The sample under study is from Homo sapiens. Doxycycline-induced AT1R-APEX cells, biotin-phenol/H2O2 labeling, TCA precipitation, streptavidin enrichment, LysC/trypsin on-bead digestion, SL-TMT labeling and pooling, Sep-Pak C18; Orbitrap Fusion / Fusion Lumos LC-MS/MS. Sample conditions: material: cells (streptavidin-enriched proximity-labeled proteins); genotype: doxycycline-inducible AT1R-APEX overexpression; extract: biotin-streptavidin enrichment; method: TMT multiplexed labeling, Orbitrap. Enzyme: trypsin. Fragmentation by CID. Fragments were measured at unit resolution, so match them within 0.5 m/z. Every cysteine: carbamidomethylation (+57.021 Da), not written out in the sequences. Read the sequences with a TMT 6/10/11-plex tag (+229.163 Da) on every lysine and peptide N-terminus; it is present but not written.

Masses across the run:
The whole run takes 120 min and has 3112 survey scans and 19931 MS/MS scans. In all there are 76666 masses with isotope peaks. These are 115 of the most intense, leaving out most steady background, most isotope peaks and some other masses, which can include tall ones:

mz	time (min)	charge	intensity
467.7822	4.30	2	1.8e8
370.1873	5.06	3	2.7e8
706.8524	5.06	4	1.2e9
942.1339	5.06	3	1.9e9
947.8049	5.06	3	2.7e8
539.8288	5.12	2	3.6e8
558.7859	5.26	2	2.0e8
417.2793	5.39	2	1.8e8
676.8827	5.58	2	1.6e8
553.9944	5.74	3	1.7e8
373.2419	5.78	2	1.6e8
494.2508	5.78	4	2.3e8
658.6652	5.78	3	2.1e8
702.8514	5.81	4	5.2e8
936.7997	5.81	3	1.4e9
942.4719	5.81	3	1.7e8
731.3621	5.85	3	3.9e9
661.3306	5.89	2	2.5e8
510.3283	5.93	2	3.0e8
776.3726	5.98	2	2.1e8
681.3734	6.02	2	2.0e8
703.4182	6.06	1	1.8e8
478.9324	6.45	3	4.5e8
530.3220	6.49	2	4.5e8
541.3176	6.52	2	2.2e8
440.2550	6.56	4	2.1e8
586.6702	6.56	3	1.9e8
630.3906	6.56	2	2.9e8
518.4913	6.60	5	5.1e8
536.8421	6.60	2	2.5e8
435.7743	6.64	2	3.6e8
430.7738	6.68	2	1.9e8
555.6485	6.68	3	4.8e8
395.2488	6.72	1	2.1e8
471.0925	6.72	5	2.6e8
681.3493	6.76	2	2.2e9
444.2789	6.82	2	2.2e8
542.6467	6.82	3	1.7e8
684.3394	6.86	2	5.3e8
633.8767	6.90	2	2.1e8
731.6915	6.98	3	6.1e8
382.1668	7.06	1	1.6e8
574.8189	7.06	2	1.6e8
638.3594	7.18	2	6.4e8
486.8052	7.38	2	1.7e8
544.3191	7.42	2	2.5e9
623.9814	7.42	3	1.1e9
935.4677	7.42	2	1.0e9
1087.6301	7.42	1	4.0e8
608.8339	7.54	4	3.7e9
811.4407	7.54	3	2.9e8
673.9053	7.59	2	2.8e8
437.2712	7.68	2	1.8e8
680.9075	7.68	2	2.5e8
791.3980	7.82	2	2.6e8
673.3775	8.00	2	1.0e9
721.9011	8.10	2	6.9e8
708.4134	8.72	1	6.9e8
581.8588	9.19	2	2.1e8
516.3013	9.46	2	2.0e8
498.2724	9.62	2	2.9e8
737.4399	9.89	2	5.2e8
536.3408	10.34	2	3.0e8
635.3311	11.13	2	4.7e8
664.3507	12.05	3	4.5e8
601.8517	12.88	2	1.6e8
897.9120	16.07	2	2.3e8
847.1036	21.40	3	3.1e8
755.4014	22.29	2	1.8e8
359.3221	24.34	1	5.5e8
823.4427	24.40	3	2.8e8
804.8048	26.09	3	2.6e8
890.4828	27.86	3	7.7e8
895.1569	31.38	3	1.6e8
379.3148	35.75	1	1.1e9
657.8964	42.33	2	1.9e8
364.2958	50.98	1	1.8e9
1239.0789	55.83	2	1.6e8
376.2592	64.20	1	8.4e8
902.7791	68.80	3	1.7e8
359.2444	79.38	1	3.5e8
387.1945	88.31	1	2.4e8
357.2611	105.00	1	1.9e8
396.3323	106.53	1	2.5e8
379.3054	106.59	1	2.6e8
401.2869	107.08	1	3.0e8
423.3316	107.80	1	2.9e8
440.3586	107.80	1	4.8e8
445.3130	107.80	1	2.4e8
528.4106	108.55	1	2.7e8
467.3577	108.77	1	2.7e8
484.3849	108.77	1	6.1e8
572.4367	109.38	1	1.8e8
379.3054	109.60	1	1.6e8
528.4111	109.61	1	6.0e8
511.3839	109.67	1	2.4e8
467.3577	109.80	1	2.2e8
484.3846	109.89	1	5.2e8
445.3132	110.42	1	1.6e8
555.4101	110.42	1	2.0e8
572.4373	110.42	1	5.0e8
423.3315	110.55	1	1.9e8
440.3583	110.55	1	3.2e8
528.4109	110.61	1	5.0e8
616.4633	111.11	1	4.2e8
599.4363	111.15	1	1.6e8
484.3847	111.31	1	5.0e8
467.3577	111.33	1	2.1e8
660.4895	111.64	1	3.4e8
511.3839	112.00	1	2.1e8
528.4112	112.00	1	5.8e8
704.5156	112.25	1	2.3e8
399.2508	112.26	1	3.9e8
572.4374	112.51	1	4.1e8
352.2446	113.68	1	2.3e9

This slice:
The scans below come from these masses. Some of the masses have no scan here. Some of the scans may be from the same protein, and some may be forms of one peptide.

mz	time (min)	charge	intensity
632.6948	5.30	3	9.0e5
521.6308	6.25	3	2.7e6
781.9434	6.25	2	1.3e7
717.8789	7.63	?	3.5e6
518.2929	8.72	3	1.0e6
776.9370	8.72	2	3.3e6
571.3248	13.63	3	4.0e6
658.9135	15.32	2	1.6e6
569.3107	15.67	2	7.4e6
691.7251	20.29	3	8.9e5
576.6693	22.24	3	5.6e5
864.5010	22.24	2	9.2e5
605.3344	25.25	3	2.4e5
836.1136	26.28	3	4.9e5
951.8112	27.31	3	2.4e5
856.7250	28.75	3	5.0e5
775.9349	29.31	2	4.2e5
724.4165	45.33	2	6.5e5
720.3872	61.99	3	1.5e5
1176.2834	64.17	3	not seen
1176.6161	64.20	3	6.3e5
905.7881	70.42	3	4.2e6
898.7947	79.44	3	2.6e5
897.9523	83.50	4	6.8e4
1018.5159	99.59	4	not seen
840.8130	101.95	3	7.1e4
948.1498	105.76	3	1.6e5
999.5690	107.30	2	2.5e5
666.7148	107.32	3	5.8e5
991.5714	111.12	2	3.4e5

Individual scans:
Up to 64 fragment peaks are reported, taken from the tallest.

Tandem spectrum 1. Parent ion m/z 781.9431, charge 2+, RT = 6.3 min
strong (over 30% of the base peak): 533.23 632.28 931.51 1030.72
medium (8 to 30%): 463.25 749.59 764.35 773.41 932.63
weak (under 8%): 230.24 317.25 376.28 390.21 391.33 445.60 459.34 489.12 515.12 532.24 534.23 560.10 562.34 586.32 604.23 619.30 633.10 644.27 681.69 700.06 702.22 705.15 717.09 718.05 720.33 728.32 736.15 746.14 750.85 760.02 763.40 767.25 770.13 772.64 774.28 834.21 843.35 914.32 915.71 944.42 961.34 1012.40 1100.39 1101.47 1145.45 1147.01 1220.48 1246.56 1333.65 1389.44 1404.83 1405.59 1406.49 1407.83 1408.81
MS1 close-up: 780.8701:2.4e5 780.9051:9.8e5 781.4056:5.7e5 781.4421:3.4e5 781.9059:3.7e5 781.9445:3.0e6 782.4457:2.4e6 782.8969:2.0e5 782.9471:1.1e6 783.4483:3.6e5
Candidates, best first: {"STDVPNTGVSK": "99%"}
Peak identities: 376.28: y1 +K | 463.25: y2 +S | 562.34: y3 +V | 619.30: y4 +G | 720.33: y5 +T | 931.51: y7 +PN | 1030.72: y8 +V | 1246.56: y10 +TD | 317.25: b1 +S | 533.23: b3 +TD | 632.28: b4 +V | 843.35: b6 +PN | 944.42: b7 +T | 1100.39: b9 +GV | 515.12: b3-H2O | 390.21: a2 | 604.23: a4 | 534.23: b3 13C | 633.10: b4 13C | 932.63: y7 13C | 1101.47: b9 13C

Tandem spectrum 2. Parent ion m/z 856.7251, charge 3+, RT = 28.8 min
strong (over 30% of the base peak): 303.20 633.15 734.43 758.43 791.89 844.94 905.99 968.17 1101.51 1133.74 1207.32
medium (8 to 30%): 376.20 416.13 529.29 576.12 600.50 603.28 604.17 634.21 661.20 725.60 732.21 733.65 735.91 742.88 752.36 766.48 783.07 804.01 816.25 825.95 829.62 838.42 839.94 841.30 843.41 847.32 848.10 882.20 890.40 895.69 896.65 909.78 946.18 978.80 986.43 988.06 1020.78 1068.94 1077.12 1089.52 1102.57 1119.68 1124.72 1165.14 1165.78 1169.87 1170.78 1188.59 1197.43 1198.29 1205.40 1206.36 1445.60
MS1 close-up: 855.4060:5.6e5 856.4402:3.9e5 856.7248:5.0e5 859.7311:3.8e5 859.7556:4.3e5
Candidates, best first: not identified

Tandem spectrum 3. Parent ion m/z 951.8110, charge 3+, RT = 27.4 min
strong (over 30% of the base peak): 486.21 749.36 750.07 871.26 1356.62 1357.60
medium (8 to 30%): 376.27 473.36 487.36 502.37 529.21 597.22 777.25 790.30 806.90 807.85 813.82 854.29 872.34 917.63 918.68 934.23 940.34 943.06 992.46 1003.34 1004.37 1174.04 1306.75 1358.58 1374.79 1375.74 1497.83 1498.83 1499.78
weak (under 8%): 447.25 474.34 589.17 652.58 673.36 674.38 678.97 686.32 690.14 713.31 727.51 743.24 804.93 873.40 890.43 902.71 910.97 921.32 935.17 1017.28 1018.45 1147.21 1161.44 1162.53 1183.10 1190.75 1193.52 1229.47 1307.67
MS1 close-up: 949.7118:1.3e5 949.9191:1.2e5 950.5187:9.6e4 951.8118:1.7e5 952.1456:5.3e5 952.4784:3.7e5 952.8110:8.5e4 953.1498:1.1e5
Candidates, best first: {"DEDPNAPPYQPPPPFTAPMEGK": "90%"}
Peak identities: 376.27: y1 +K | 790.30: y5 | 652.58: y10++ | 1497.83: y12 +PP | 749.36: y12++ | 813.82: y13++ +Q | 992.46: y16++ +PPY | 1190.75: y20++ | 589.17: b3 +DED | 686.32: b4 +P | 871.26: b6 +NA | 1356.62: b10 | 727.51: b11++ +P | 854.29: b6-NH3 | 872.34: b6 13C | 1357.60: b10 13C | 1498.83: y12 13C

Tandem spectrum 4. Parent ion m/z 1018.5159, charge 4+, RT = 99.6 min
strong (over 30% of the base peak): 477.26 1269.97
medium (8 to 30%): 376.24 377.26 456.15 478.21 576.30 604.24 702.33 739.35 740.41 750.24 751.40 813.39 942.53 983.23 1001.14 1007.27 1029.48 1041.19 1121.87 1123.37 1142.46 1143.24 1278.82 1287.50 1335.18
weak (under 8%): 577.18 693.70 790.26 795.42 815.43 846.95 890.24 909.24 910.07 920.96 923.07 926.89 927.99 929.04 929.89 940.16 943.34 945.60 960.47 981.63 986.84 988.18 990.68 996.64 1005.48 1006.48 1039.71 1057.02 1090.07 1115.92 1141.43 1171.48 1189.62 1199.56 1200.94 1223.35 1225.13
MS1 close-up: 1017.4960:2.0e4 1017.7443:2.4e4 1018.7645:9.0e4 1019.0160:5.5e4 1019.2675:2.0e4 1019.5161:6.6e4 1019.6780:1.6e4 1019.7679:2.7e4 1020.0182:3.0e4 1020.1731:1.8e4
Candidates, best first: {"IIDLEEAEDEIEDIQQEITVLSQCDSSYVTK": "90%"}
Peak identities: 376.24: y1 +K | 477.26: y2 +T | 576.30: y3 +V | 739.35: y4 +Y | 702.33: y10++ | 456.15: b2 +II | 813.39: b5 +DLE | 942.53: b6 +E | 1142.46: b8 +AE | 1057.02: b16++ | 1121.87: b17++ +E | 1171.48: y8-NH3 | 795.42: b5-H2O | 377.26: y1 13C | 478.21: y2 13C | 577.18: y3 13C | 740.41: y4 13C | 943.34: b6 13C

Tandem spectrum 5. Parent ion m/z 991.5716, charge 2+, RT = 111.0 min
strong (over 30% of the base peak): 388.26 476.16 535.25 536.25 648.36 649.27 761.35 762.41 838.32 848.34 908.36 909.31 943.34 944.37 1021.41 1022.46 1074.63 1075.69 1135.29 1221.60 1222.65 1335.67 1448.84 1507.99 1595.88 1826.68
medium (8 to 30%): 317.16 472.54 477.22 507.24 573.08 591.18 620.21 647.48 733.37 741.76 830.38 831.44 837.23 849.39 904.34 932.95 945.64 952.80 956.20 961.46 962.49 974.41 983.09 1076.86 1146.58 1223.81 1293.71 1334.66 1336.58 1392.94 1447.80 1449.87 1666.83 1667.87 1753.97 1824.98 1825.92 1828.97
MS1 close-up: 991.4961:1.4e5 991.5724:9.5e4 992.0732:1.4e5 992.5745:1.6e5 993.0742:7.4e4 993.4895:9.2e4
Candidates, best first: {"SAFLLSILAFVDMVAR": "99%"}
Peak identities: 476.16: y4 | 591.18: y5 +D | 837.23: y7 +FV | 908.36: y8 +A | 1021.41: y9 +L | 1221.60: y11 +SI | 1334.66: y12 +L | 1447.80: y13 +L | 317.16: b1 +S | 388.26: b2 +A | 535.25: b3 +F | 648.36: b4 +L | 761.35: b5 +L | 848.34: b6 +S | 961.46: b7 +I | 1074.63: b8 +L | 830.38: b6-H2O | 507.24: a3 | 733.37: a5 | 477.22: y4 13C | 536.25: b3 13C | 762.41: b5 13C | 831.44: b6-H2O 13C | 849.39: b6 13C | 909.31: y8 13C

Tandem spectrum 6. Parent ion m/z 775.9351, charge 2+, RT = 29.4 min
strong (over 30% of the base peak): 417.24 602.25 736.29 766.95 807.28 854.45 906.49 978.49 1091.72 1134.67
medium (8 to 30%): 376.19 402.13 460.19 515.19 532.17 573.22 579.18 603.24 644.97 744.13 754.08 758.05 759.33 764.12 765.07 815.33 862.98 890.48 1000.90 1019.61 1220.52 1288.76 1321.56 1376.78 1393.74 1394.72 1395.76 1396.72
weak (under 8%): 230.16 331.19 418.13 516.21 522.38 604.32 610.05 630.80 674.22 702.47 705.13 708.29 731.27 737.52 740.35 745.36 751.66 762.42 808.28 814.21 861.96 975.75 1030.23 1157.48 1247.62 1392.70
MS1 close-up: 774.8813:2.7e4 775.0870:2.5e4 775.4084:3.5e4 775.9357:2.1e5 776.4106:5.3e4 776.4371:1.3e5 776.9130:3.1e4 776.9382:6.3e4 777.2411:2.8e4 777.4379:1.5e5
Candidates, best first: {"TELYAVIDIER": "99%"}
Peak identities: 417.24: y3 +IER | 532.17: y4 +D | 744.13: y6 +VI | 815.33: y7 +A | 978.49: y8 +Y | 1091.72: y9 +L | 1220.52: y10 +E | 331.19: b1 +T | 460.19: b2 +E | 573.22: b3 +L | 736.29: b4 +Y | 807.28: b5 +A | 906.49: b6 +V | 1019.61: b7 +I | 1134.67: b8 +D | 1247.62: b9 +I | 1376.78: b10 +E | 515.19: y4-NH3 | 708.29: a4 | 766.95: precursor-H2O++ | 418.13: y3 13C | 808.28: b5 13C

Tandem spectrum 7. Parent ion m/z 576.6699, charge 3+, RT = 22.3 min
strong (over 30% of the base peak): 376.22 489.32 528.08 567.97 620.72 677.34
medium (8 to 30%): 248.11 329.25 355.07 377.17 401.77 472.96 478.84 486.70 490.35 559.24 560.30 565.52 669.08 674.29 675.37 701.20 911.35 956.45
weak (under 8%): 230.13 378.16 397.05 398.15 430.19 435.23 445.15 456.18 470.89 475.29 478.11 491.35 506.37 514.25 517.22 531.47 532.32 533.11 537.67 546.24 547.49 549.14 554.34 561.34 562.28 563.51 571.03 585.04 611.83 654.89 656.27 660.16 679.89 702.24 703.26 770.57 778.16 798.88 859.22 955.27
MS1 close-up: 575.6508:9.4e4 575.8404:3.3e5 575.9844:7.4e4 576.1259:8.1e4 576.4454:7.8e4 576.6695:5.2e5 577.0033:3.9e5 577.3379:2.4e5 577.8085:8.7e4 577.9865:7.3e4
Candidates, best first: {"VPGDIDEVNALK": "99%"}
Peak identities: 376.22: y1 +K | 489.32: y2 +L | 560.30: y3 +A | 674.29: y4 +N | 329.25: b1 +V | 528.08: b8++ | 620.72: b10++ +NA | 677.34: b11++ +L | 377.17: y1 13C | 561.34: y3 13C

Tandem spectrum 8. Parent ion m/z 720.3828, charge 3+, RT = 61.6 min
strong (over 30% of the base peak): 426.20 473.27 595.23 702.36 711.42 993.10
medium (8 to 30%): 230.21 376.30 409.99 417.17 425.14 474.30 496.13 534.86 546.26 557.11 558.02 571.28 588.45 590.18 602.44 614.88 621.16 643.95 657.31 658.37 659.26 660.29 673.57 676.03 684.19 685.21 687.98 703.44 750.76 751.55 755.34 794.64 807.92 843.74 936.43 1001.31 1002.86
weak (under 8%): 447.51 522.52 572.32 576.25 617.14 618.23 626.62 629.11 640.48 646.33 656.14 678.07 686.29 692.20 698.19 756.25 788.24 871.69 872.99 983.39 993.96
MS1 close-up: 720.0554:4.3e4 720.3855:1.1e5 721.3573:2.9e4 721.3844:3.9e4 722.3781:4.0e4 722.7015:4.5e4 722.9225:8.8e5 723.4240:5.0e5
Candidates, best first: {"LLALDPMMEQEIEEIR": "90%"}
Peak identities: 417.17: y3 +EIR | 546.26: y4 +E | 659.26: y5 +I | 788.24: y6 +E | 702.36: y11++ | 640.48: b4 | 755.34: b5 +D | 983.39: b7 +PM | 750.76: b11++ | 936.43: b14++ +IEE | 993.10: b15++ +I | 807.92: y13-H2O++ or b12++ | 756.25: b5 13C

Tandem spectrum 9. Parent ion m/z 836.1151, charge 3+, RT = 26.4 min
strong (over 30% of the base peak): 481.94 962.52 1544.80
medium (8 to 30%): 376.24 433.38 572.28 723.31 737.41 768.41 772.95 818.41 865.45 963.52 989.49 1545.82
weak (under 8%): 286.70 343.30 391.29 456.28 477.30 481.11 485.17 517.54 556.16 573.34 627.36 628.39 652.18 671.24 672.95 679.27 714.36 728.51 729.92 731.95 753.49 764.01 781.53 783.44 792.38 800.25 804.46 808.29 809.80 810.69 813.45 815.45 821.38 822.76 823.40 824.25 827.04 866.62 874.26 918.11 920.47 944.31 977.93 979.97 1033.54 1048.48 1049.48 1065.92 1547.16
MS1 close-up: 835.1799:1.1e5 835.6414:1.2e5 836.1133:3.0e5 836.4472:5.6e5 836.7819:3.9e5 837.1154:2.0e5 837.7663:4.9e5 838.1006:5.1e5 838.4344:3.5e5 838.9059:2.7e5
Candidates, best first: {"ILGNSCDPEEEAPPPVPVK": "99%"}
Peak identities: 376.24: y1 +K | 572.28: y3 +PV | 671.24: y4 +V | 768.41: y5 +P | 865.45: y6 +P | 433.38: y6++ | 962.52: y7 +P | 481.94: y7++ | 1033.54: y8 +A | 343.30: b1 +I | 456.28: b2 +L | 627.36: b4 +GN | 714.36: b5 +S | 874.26: b6 +C | 989.49: b7 +D | 672.95: b10++ +PEE | 737.41: b11++ +E | 1544.80: b12 +A | 772.95: b12++ | 821.38: b13++ +P | 1065.92: b18++ | 573.34: y3 13C | 866.62: y6 13C | 963.52: y7 13C | 1545.82: b12 13C

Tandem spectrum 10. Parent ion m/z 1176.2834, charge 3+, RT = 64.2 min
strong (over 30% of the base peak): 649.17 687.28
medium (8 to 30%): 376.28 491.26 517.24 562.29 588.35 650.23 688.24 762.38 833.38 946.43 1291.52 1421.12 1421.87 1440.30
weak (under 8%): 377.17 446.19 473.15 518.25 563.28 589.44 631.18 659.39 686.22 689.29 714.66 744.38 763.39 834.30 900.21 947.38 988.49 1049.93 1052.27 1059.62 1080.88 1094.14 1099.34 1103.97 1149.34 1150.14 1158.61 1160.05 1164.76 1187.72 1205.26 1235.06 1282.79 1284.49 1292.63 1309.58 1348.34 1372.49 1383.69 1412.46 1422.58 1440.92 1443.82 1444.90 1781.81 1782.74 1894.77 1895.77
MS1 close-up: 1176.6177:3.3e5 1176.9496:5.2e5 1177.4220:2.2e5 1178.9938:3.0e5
Candidates, best first: {"SEAAVPPWVDTNDEETIQQQILALSADK": "99%"}
Peak identities: 376.28: y1 +K | 491.26: y2 +D | 562.29: y3 +A | 649.17: y4 +S | 762.38: y5 +L | 833.38: y6 +A | 946.43: y7 +L | 1059.62: y8 +I | 1187.72: y9 +Q | 1443.82: y11 +QQ | 1372.49: y22++ | 1421.12: y23++ +P | 446.19: b2 +SE | 517.24: b3 +A | 588.35: b4 +A | 687.28: b5 +V | 1291.52: b21++ | 473.15: y2-H2O | 744.38: y5-H2O | 659.39: a5 | 377.17: y1 13C | 518.25: b3 13C | 563.28: y3 13C | 589.44: b4 13C | 650.23: y4 13C | 688.24: b5 13C | 763.39: y5 13C | 834.30: y6 13C | 947.38: y7 13C | 1444.90: y11 13C

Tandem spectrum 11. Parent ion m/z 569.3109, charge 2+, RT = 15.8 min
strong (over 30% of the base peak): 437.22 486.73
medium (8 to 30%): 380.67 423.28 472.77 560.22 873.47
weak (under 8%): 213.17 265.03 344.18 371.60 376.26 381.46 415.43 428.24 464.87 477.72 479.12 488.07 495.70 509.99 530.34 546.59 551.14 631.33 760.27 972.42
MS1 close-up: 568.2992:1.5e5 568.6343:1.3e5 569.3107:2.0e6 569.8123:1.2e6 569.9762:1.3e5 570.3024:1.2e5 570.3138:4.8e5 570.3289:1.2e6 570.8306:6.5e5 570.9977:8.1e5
Candidates, best first: {"YHTEIVF": "98%"}
Peak identities: 265.03: y2 +VF | 530.34: b2 +YH | 760.27: b4 +TE | 380.67: b4++ | 873.47: b5 +I | 437.22: b5++ | 486.73: b6++ +V | 428.24: b5-H2O++ | 477.72: b6-H2O++ | 560.22: precursor-H2O++

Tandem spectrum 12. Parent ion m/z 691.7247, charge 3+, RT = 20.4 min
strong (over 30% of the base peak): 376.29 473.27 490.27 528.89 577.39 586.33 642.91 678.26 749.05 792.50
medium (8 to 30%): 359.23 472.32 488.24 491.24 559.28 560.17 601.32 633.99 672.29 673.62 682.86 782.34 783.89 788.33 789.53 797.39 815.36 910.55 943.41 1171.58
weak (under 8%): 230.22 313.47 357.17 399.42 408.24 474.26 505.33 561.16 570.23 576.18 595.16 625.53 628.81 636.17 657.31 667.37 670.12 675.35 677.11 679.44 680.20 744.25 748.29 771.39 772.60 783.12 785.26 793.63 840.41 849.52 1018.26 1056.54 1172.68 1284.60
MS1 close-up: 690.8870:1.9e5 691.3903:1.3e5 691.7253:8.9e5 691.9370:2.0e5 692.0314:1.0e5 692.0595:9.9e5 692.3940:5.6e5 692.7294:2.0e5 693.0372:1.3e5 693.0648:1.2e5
Candidates, best first: {"EPNSSAQIDIVISNK": "99%"}
Peak identities: 376.29: y1 +K | 490.27: y2 +N | 577.39: y3 +S | 789.53: y5 +VI | 359.23: b1 +E | 570.23: b3 +PN | 657.31: b4 +S | 815.36: b6 +SA | 943.41: b7 +Q | 1056.54: b8 +I | 528.89: b8++ | 1171.58: b9 +D | 586.33: b9++ | 1284.60: b10 +I | 642.91: b10++ | 749.05: b12++ +VI | 792.50: b13++ +S | 473.27: y2-NH3 | 559.28: y3-H2O | 797.39: b6-H2O | 633.99: b10-H2O++ | 840.41: b14-H2O++ | 472.32: y2-H2O or b7++ | 783.89: b13-H2O++ or b13-NH3++ | 474.26: y2-NH3 13C | 491.24: y2 13C | 1172.68: b9 13C

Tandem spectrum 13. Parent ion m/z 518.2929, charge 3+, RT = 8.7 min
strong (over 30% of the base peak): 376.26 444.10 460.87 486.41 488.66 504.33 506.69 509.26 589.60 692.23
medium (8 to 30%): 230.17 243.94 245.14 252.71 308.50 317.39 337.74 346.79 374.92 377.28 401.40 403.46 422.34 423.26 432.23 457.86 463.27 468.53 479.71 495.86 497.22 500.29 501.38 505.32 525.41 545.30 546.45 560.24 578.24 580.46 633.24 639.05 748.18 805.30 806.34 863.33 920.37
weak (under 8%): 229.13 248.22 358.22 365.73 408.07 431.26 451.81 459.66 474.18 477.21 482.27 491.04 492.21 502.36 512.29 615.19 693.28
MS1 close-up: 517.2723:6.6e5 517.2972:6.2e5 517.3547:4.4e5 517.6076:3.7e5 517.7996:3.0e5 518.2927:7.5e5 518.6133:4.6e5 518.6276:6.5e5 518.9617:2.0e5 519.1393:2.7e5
Candidates, best first: {"TITM(+15.99)LDEQK": "99%"}
Peak identities: 376.26: y1 +K | 504.33: y2 +Q | 252.71: y2++ | 633.24: y3 +E | 748.18: y4 +D | 374.92: y4++ | 431.26: y5++ +L | 444.10: b2 +TI | 545.30: b3 +T | 692.23: b4 +M(+15.99) | 346.79: b4++ | 805.30: b5 +L | 403.46: b5++ | 920.37: b6 +D | 460.87: b6++ | 525.41: b7++ +E | 589.60: b8++ +Q | 358.22: y1-H2O | 615.19: y3-H2O | 365.73: y4-H2O++ | 337.74: b4-H2O++ | 451.81: b6-H2O++ | 512.29: precursor-H2O+++ | 377.28: y1 13C | 505.32: y2 13C | 693.28: b4 13C | 806.34: b5 13C

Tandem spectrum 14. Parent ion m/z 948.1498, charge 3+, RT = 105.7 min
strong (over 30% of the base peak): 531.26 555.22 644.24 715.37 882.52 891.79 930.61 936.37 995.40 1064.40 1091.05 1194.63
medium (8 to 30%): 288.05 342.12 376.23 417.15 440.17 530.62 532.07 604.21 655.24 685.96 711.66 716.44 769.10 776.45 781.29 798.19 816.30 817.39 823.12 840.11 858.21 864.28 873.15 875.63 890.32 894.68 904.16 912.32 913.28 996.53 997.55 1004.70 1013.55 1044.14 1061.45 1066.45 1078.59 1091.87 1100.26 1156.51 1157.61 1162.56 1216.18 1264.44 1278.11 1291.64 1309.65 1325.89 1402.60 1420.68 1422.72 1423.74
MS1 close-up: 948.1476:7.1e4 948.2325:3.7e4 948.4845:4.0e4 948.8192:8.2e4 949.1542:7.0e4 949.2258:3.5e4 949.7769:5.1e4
Candidates, best first: {"PLDPETIAQDIEETMNTALNELR": "98%"}
Peak identities: 288.05: y2 +LR | 417.15: y3 +E | 531.26: y4 +N | 644.24: y5 +L | 715.37: y6 +A | 816.30: y7 +T | 930.61: y8 +N | 1061.45: y9 +M | 1162.56: y10 +T | 1420.68: y12 +EE | 440.17: b2 +PL | 555.22: b3 +D | 781.29: b5 +PE | 882.52: b6 +T | 995.40: b7 +I | 1066.45: b8 +A | 1194.63: b9 +Q | 1309.65: b10 +D | 1422.72: b11 +I | 776.45: b12++ +E | 891.79: b14++ +ET | 1064.40: b17++ +MNT | 1100.26: b18++ +A | 1156.51: b19++ +L | 1278.11: b21++ +NE | 1091.05: b18-H2O++ | 1291.64: y11 or b10-H2O | 532.07: y4 13C | 716.44: y6 13C | 817.39: y7 13C | 996.53: b7 13C | 1423.74: b11 13C

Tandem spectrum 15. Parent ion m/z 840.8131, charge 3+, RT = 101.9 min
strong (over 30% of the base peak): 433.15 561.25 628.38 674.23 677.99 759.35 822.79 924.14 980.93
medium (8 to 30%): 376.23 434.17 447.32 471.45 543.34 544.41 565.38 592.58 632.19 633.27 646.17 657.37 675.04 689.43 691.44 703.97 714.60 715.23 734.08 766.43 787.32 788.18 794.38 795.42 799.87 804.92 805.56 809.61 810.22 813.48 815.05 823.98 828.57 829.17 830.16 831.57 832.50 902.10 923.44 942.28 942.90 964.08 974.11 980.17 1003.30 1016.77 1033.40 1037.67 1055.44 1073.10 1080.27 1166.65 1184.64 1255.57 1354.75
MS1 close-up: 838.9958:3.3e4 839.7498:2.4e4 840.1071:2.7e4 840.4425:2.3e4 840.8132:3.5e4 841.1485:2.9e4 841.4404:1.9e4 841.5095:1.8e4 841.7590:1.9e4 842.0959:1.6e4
Candidates, best first: {"ELEDLIIEAVYTDIIQGK": "99%"}
Peak identities: 376.23: y1 +K | 433.15: y2 +G | 561.25: y3 +Q | 674.23: y4 +I | 787.32: y5 +I | 1003.30: y7 +TD | 1166.65: y8 +Y | 633.27: y9++ +V | 829.17: b5 | 942.28: b6 +I | 1055.44: b7 +I | 1184.64: b8 +E | 1255.57: b9 +A | 628.38: b9++ | 1354.75: b10 +V | 677.99: b10++ | 759.35: b11++ +Y | 924.14: b14++ +TDI | 980.93: b15++ +I | 657.37: y4-NH3 | 434.17: y2 13C | 675.04: y4 13C | 830.16: b5 13C

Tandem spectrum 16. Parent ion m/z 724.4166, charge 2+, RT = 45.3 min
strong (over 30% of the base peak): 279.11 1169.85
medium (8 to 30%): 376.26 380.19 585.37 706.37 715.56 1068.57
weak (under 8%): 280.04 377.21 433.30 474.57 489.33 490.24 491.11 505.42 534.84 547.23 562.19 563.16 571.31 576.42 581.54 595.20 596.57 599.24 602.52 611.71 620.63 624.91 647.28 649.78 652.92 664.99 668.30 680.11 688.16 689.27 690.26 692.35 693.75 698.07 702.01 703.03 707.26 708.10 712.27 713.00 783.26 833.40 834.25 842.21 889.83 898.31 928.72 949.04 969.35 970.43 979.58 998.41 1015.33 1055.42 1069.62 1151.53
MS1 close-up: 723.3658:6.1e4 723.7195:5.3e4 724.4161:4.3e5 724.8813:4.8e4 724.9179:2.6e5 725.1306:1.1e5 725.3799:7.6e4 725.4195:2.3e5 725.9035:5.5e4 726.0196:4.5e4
Candidates, best first: {"VLLLDGEVTPY": "98%"}
Peak identities: 279.11: y2 +PY | 380.19: y3 +T | 1068.57: b8 | 1169.85: b9 +T | 1151.53: b9-H2O | 715.56: precursor-H2O++ | 1069.62: b8 13C

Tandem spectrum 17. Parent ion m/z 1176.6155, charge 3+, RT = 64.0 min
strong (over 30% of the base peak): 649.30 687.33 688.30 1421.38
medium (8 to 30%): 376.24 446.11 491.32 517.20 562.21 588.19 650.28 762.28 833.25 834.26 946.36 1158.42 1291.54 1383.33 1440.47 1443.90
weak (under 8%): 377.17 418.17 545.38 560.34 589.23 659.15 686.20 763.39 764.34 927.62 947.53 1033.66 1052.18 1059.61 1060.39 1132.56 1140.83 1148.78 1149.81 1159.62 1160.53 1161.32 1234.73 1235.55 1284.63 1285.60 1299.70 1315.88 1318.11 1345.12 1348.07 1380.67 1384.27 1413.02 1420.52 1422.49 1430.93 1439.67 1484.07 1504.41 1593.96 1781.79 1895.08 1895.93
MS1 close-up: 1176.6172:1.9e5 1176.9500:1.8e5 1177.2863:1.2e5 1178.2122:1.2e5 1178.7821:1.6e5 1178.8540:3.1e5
Candidates, best first: {"SEAAVPPWVDTNDEETIQQQILALSADK picked at isotope +1": "60%", "SEAAVPPWVDTN(+0.98)DEETIQQQILALSADK": "20%"}
Either deamidation, or the instrument picked a heavier isotope.
Peak identities, assuming the first: 376.24: y1 +K | 491.32: y2 +D | 562.21: y3 +A | 649.30: y4 +S | 762.28: y5 +L | 833.25: y6 +A | 946.36: y7 +L | 1059.61: y8 +I | 1443.90: y11 +QQQ | 446.11: b2 +SE | 517.20: b3 +A | 588.19: b4 +A | 687.33: b5 +V | 1234.73: b20++ | 1291.54: b21++ +I | 1383.33: b23++ +LA | 1439.67: b24++ +L | 418.17: a2 | 589.23: b4 13C | 650.28: y4 13C | 688.30: b5 13C | 763.39: y5 13C | 834.26: y6 13C | 947.53: y7 13C

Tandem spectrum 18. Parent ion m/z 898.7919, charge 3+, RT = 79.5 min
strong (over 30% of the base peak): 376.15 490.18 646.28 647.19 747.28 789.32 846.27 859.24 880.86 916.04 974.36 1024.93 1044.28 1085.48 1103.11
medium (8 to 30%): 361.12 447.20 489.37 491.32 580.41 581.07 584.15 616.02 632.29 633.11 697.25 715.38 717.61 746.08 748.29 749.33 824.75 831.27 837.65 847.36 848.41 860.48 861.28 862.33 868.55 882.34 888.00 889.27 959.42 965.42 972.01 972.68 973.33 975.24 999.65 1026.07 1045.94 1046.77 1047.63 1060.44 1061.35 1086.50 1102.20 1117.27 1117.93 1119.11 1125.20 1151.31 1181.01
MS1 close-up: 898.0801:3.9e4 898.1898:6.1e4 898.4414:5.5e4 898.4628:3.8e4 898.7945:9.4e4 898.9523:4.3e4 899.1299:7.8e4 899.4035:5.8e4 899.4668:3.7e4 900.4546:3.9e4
Candidates, best first: {"QAADMILLDDN(+0.98)FASIVTGVEEGR": "50%", "Q(+0.98)AADMILLDDNFASIVTGVEEGR": "40%"}
Same sequence; the site is what is uncertain.
Peak identities, assuming the first: 361.12: y3 +EGR | 490.18: y4 +E | 646.28: y6 +GV | 747.28: y7 +T | 846.27: y8 +V | 959.42: y9 +I | 1117.27: y11 +AS | 746.08: b5 | 859.24: b6 +I | 1085.48: b8 +LL | 789.32: b12++ | 824.75: b13++ +A | 868.55: b14++ +S | 974.36: b16++ +IV | 1024.93: b17++ +T | 1103.11: b19++ +GV | 916.04: b15-H2O++ | 491.32: y4 13C | 647.19: y6 13C | 748.29: y7 13C | 847.36: y8 13C | 1086.50: b8 13C

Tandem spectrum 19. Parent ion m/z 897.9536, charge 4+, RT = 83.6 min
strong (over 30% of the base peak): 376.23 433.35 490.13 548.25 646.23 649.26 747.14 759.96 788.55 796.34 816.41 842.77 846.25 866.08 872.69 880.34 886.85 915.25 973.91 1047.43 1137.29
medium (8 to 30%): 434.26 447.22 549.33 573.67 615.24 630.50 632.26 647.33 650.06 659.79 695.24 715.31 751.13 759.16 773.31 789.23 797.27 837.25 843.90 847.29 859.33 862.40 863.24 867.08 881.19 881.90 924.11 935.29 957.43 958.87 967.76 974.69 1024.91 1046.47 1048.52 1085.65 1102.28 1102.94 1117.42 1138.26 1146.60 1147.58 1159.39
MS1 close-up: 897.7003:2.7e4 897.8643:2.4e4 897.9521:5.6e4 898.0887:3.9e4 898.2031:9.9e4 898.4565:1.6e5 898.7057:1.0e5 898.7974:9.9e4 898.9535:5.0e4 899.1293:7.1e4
Candidates, best first: {"AFGAAGETIVIEELLDGEEVSCLCFTDGK": "90%"}
Peak identities: 376.23: y1 +K | 433.35: y2 +G | 548.25: y3 +D | 649.26: y4 +T | 796.34: y5 +F | 615.24: y8++ +CLC | 1047.43: b9 | 1146.60: b10 +V | 816.41: b14++ | 872.69: b15++ +L | 1137.29: b20++ | 632.26: y4-NH3 | 434.26: y2 13C | 549.33: y3 13C | 797.27: y5 13C | 1048.52: b9 13C | 1147.58: b10 13C

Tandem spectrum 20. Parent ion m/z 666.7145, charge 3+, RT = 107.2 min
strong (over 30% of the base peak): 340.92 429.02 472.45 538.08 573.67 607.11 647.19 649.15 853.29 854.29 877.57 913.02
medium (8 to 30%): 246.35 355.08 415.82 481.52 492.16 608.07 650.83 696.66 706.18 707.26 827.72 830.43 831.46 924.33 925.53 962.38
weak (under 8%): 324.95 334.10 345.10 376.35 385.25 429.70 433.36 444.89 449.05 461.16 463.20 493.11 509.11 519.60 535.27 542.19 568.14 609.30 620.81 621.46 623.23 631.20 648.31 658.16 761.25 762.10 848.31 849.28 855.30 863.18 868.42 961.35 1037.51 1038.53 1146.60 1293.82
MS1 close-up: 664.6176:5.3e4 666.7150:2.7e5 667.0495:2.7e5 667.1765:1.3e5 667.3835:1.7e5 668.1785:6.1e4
Against scan 5, this peptide measures about 15.99 Da heavier. The peaks in common include scan 5's b3, b4, b5, b6 and b7. Shifted by that mass: that scan's y4 to 492.16, y5 to 607.11, y7 to 853.29, y8 to 924.33, y9 to 1037.51.
Candidates, best first: {"SAFLLSILAFVDM(+15.99)VAR": "90%"}
Peak identities: 345.10: y3 +VAR | 492.16: y4 +M(+15.99) | 607.11: y5 +D | 706.18: y6 +V | 853.29: y7 +F | 924.33: y8 +A | 1037.51: y9 +L | 535.27: b3 +SAF | 648.31: b4 +L | 761.25: b5 +L | 848.31: b6 +S | 961.35: b7 +I | 538.08: b8++ +L | 573.67: b9++ +A | 647.19: b10++ +F | 696.66: b11++ +V | 827.72: b13++ +DM(+15.99) | 830.43: b6-H2O | 762.10: b5 13C | 1038.53: y9 13C

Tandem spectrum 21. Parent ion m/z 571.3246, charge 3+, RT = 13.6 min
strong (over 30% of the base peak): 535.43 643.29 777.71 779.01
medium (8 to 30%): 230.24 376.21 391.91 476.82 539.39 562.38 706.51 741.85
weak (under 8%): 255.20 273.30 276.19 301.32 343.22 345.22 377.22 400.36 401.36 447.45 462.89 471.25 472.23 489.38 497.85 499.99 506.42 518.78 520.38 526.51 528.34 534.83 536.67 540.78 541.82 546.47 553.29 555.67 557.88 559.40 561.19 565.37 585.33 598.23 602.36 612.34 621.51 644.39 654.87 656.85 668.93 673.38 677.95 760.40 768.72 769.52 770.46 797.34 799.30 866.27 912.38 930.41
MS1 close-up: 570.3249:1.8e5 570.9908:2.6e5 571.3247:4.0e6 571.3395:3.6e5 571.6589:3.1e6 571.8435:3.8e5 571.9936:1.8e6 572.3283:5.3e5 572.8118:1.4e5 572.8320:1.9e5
Candidates, best first: {"AVAGDASESALLK and a sodium ion in place of a proton (+21.982 Da), position not fixed by the fragments": "90%"}
Peak identities: 376.21: y1 +K | 489.38: y2 +L | 602.36: y3 +L | 673.38: y4 +A | 760.40: y5 +S | 535.43: y8++ +ASE(+21.98) | 656.85: y11++ +AGD | 706.51: y12++ +V | 400.36: b2 +AV | 528.34: b4 +AG | 643.29: b5 +D | 476.82: b8++ +ASE(+21.98) | 377.22: y1 13C | 644.39: b5 13C

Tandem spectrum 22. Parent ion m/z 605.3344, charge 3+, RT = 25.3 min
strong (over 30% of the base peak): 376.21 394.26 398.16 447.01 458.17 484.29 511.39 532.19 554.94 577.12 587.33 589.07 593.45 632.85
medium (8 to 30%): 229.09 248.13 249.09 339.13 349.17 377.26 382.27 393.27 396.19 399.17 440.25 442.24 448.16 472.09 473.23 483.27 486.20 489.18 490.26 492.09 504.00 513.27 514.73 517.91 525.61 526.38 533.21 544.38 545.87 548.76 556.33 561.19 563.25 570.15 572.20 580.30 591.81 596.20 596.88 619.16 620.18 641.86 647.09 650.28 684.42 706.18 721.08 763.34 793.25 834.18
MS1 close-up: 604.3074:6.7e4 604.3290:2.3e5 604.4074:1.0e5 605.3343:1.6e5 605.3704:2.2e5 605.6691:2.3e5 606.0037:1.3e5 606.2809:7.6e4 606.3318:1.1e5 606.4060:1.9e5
Candidates, best first: {"IPPIIEESSSPPYR": "99%"}
Peak identities: 532.19: y4 | 619.16: y5 +S | 706.18: y6 +S | 793.25: y7 +S | 526.38: y9++ +EE | 440.25: b2 +IP | 650.28: b4 +PI | 763.34: b5 +I | 511.39: b7++ +EE | 554.94: b8++ +S | 641.86: b10++ +SS | 632.85: b10-H2O++ | 533.21: y4 13C | 620.18: y5 13C

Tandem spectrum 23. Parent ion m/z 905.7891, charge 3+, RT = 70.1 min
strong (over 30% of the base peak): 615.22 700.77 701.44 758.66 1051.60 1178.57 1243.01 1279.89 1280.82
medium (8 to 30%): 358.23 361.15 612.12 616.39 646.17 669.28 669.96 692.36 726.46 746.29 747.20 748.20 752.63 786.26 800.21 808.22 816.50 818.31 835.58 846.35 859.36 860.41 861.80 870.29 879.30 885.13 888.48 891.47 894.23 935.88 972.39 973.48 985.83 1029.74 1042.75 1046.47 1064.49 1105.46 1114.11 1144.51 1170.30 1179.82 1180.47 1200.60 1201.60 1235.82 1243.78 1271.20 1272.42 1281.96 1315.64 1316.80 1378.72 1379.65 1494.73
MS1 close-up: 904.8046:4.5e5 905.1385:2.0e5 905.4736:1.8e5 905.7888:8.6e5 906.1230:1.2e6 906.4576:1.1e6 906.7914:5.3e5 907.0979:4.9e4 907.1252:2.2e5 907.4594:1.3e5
Candidates, best first: unknown

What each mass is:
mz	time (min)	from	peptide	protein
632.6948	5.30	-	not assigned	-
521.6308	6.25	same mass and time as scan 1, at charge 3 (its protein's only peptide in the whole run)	STDVPNTGVSK	PKP4 (rests on one peptide)
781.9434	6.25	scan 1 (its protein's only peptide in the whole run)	STDVPNTGVSK	PKP4 (rests on one peptide)
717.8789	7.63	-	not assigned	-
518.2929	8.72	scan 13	TITM(+15.99)LDEQK	SNAP23
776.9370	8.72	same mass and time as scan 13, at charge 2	TITM(+15.99)LDEQK	SNAP23
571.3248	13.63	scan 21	AVAGDASESALLK with a sodium ion in place of a proton (+21.982 Da); the site is not settled	ATP1A1
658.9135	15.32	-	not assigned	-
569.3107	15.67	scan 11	YHTEIVF	ATP1A1
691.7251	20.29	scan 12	EPNSSAQIDIVISNK	GART
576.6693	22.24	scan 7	VPGDIDEVNALK	ARHGAP39
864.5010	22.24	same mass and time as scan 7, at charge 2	VPGDIDEVNALK	ARHGAP39
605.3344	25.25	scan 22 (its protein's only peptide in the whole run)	IPPIIEESSSPPYR	CNKSR3 (rests on one peptide)
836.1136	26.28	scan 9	ILGNSCDPEEEAPPPVPVK	PAG1
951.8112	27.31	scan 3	DEDPNAPPYQPPPPFTAPMEGK	DAG1
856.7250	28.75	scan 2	not assigned	-
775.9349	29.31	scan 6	TELYAVIDIER	FRS2
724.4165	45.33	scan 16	VLLLDGEVTPY	ATP2B4
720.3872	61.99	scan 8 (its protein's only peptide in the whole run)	LLALDPMMEQEIEEIR	STK4 (rests on one peptide)
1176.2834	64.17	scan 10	SEAAVPPWVDTNDEETIQQQILALSADK	SYAP1
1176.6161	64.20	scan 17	SEAAVPPWVDTNDEETIQQQILALSADK picked at isotope +1 (uncertain)	SYAP1, if the peptide is right
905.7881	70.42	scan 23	not assigned	-
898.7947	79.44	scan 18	QAADMILLDDN(+0.98)FASIVTGVEEGR (site uncertain)	ATP1A1 (or a close relative)
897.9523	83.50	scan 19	AFGAAGETIVIEELLDGEEVSCLCFTDGK	GART
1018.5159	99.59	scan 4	IIDLEEAEDEIEDIQQEITVLSQCDSSYVTK	STK26
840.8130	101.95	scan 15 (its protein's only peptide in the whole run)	ELEDLIIEAVYTDIIQGK	COPS7B (rests on one peptide)
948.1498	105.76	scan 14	PLDPETIAQDIEETMNTALNELR	SRGAP1
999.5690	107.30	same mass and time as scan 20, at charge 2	SAFLLSILAFVDM(+15.99)VAR	SLC16A1
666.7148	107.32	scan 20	SAFLLSILAFVDM(+15.99)VAR	SLC16A1
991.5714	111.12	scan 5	SAFLLSILAFVDMVAR	SLC16A1

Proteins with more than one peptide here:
- Scans 11, 18 and 21: 3 peptides of Sodium/potassium-transporting ATPase subunit alpha-1 (ATP1A1, P05023). These scans cover residues 446-458, 684-690 and 744-766 of its 1023 residues. 1 of the peptides could also come from a close relative.
- Scans 12 and 19: 2 peptides of Trifunctional purine biosynthetic protein adenosine-3 (GART, P22102). These scans cover residues 179-207 and 830-844 of its 1010 residues.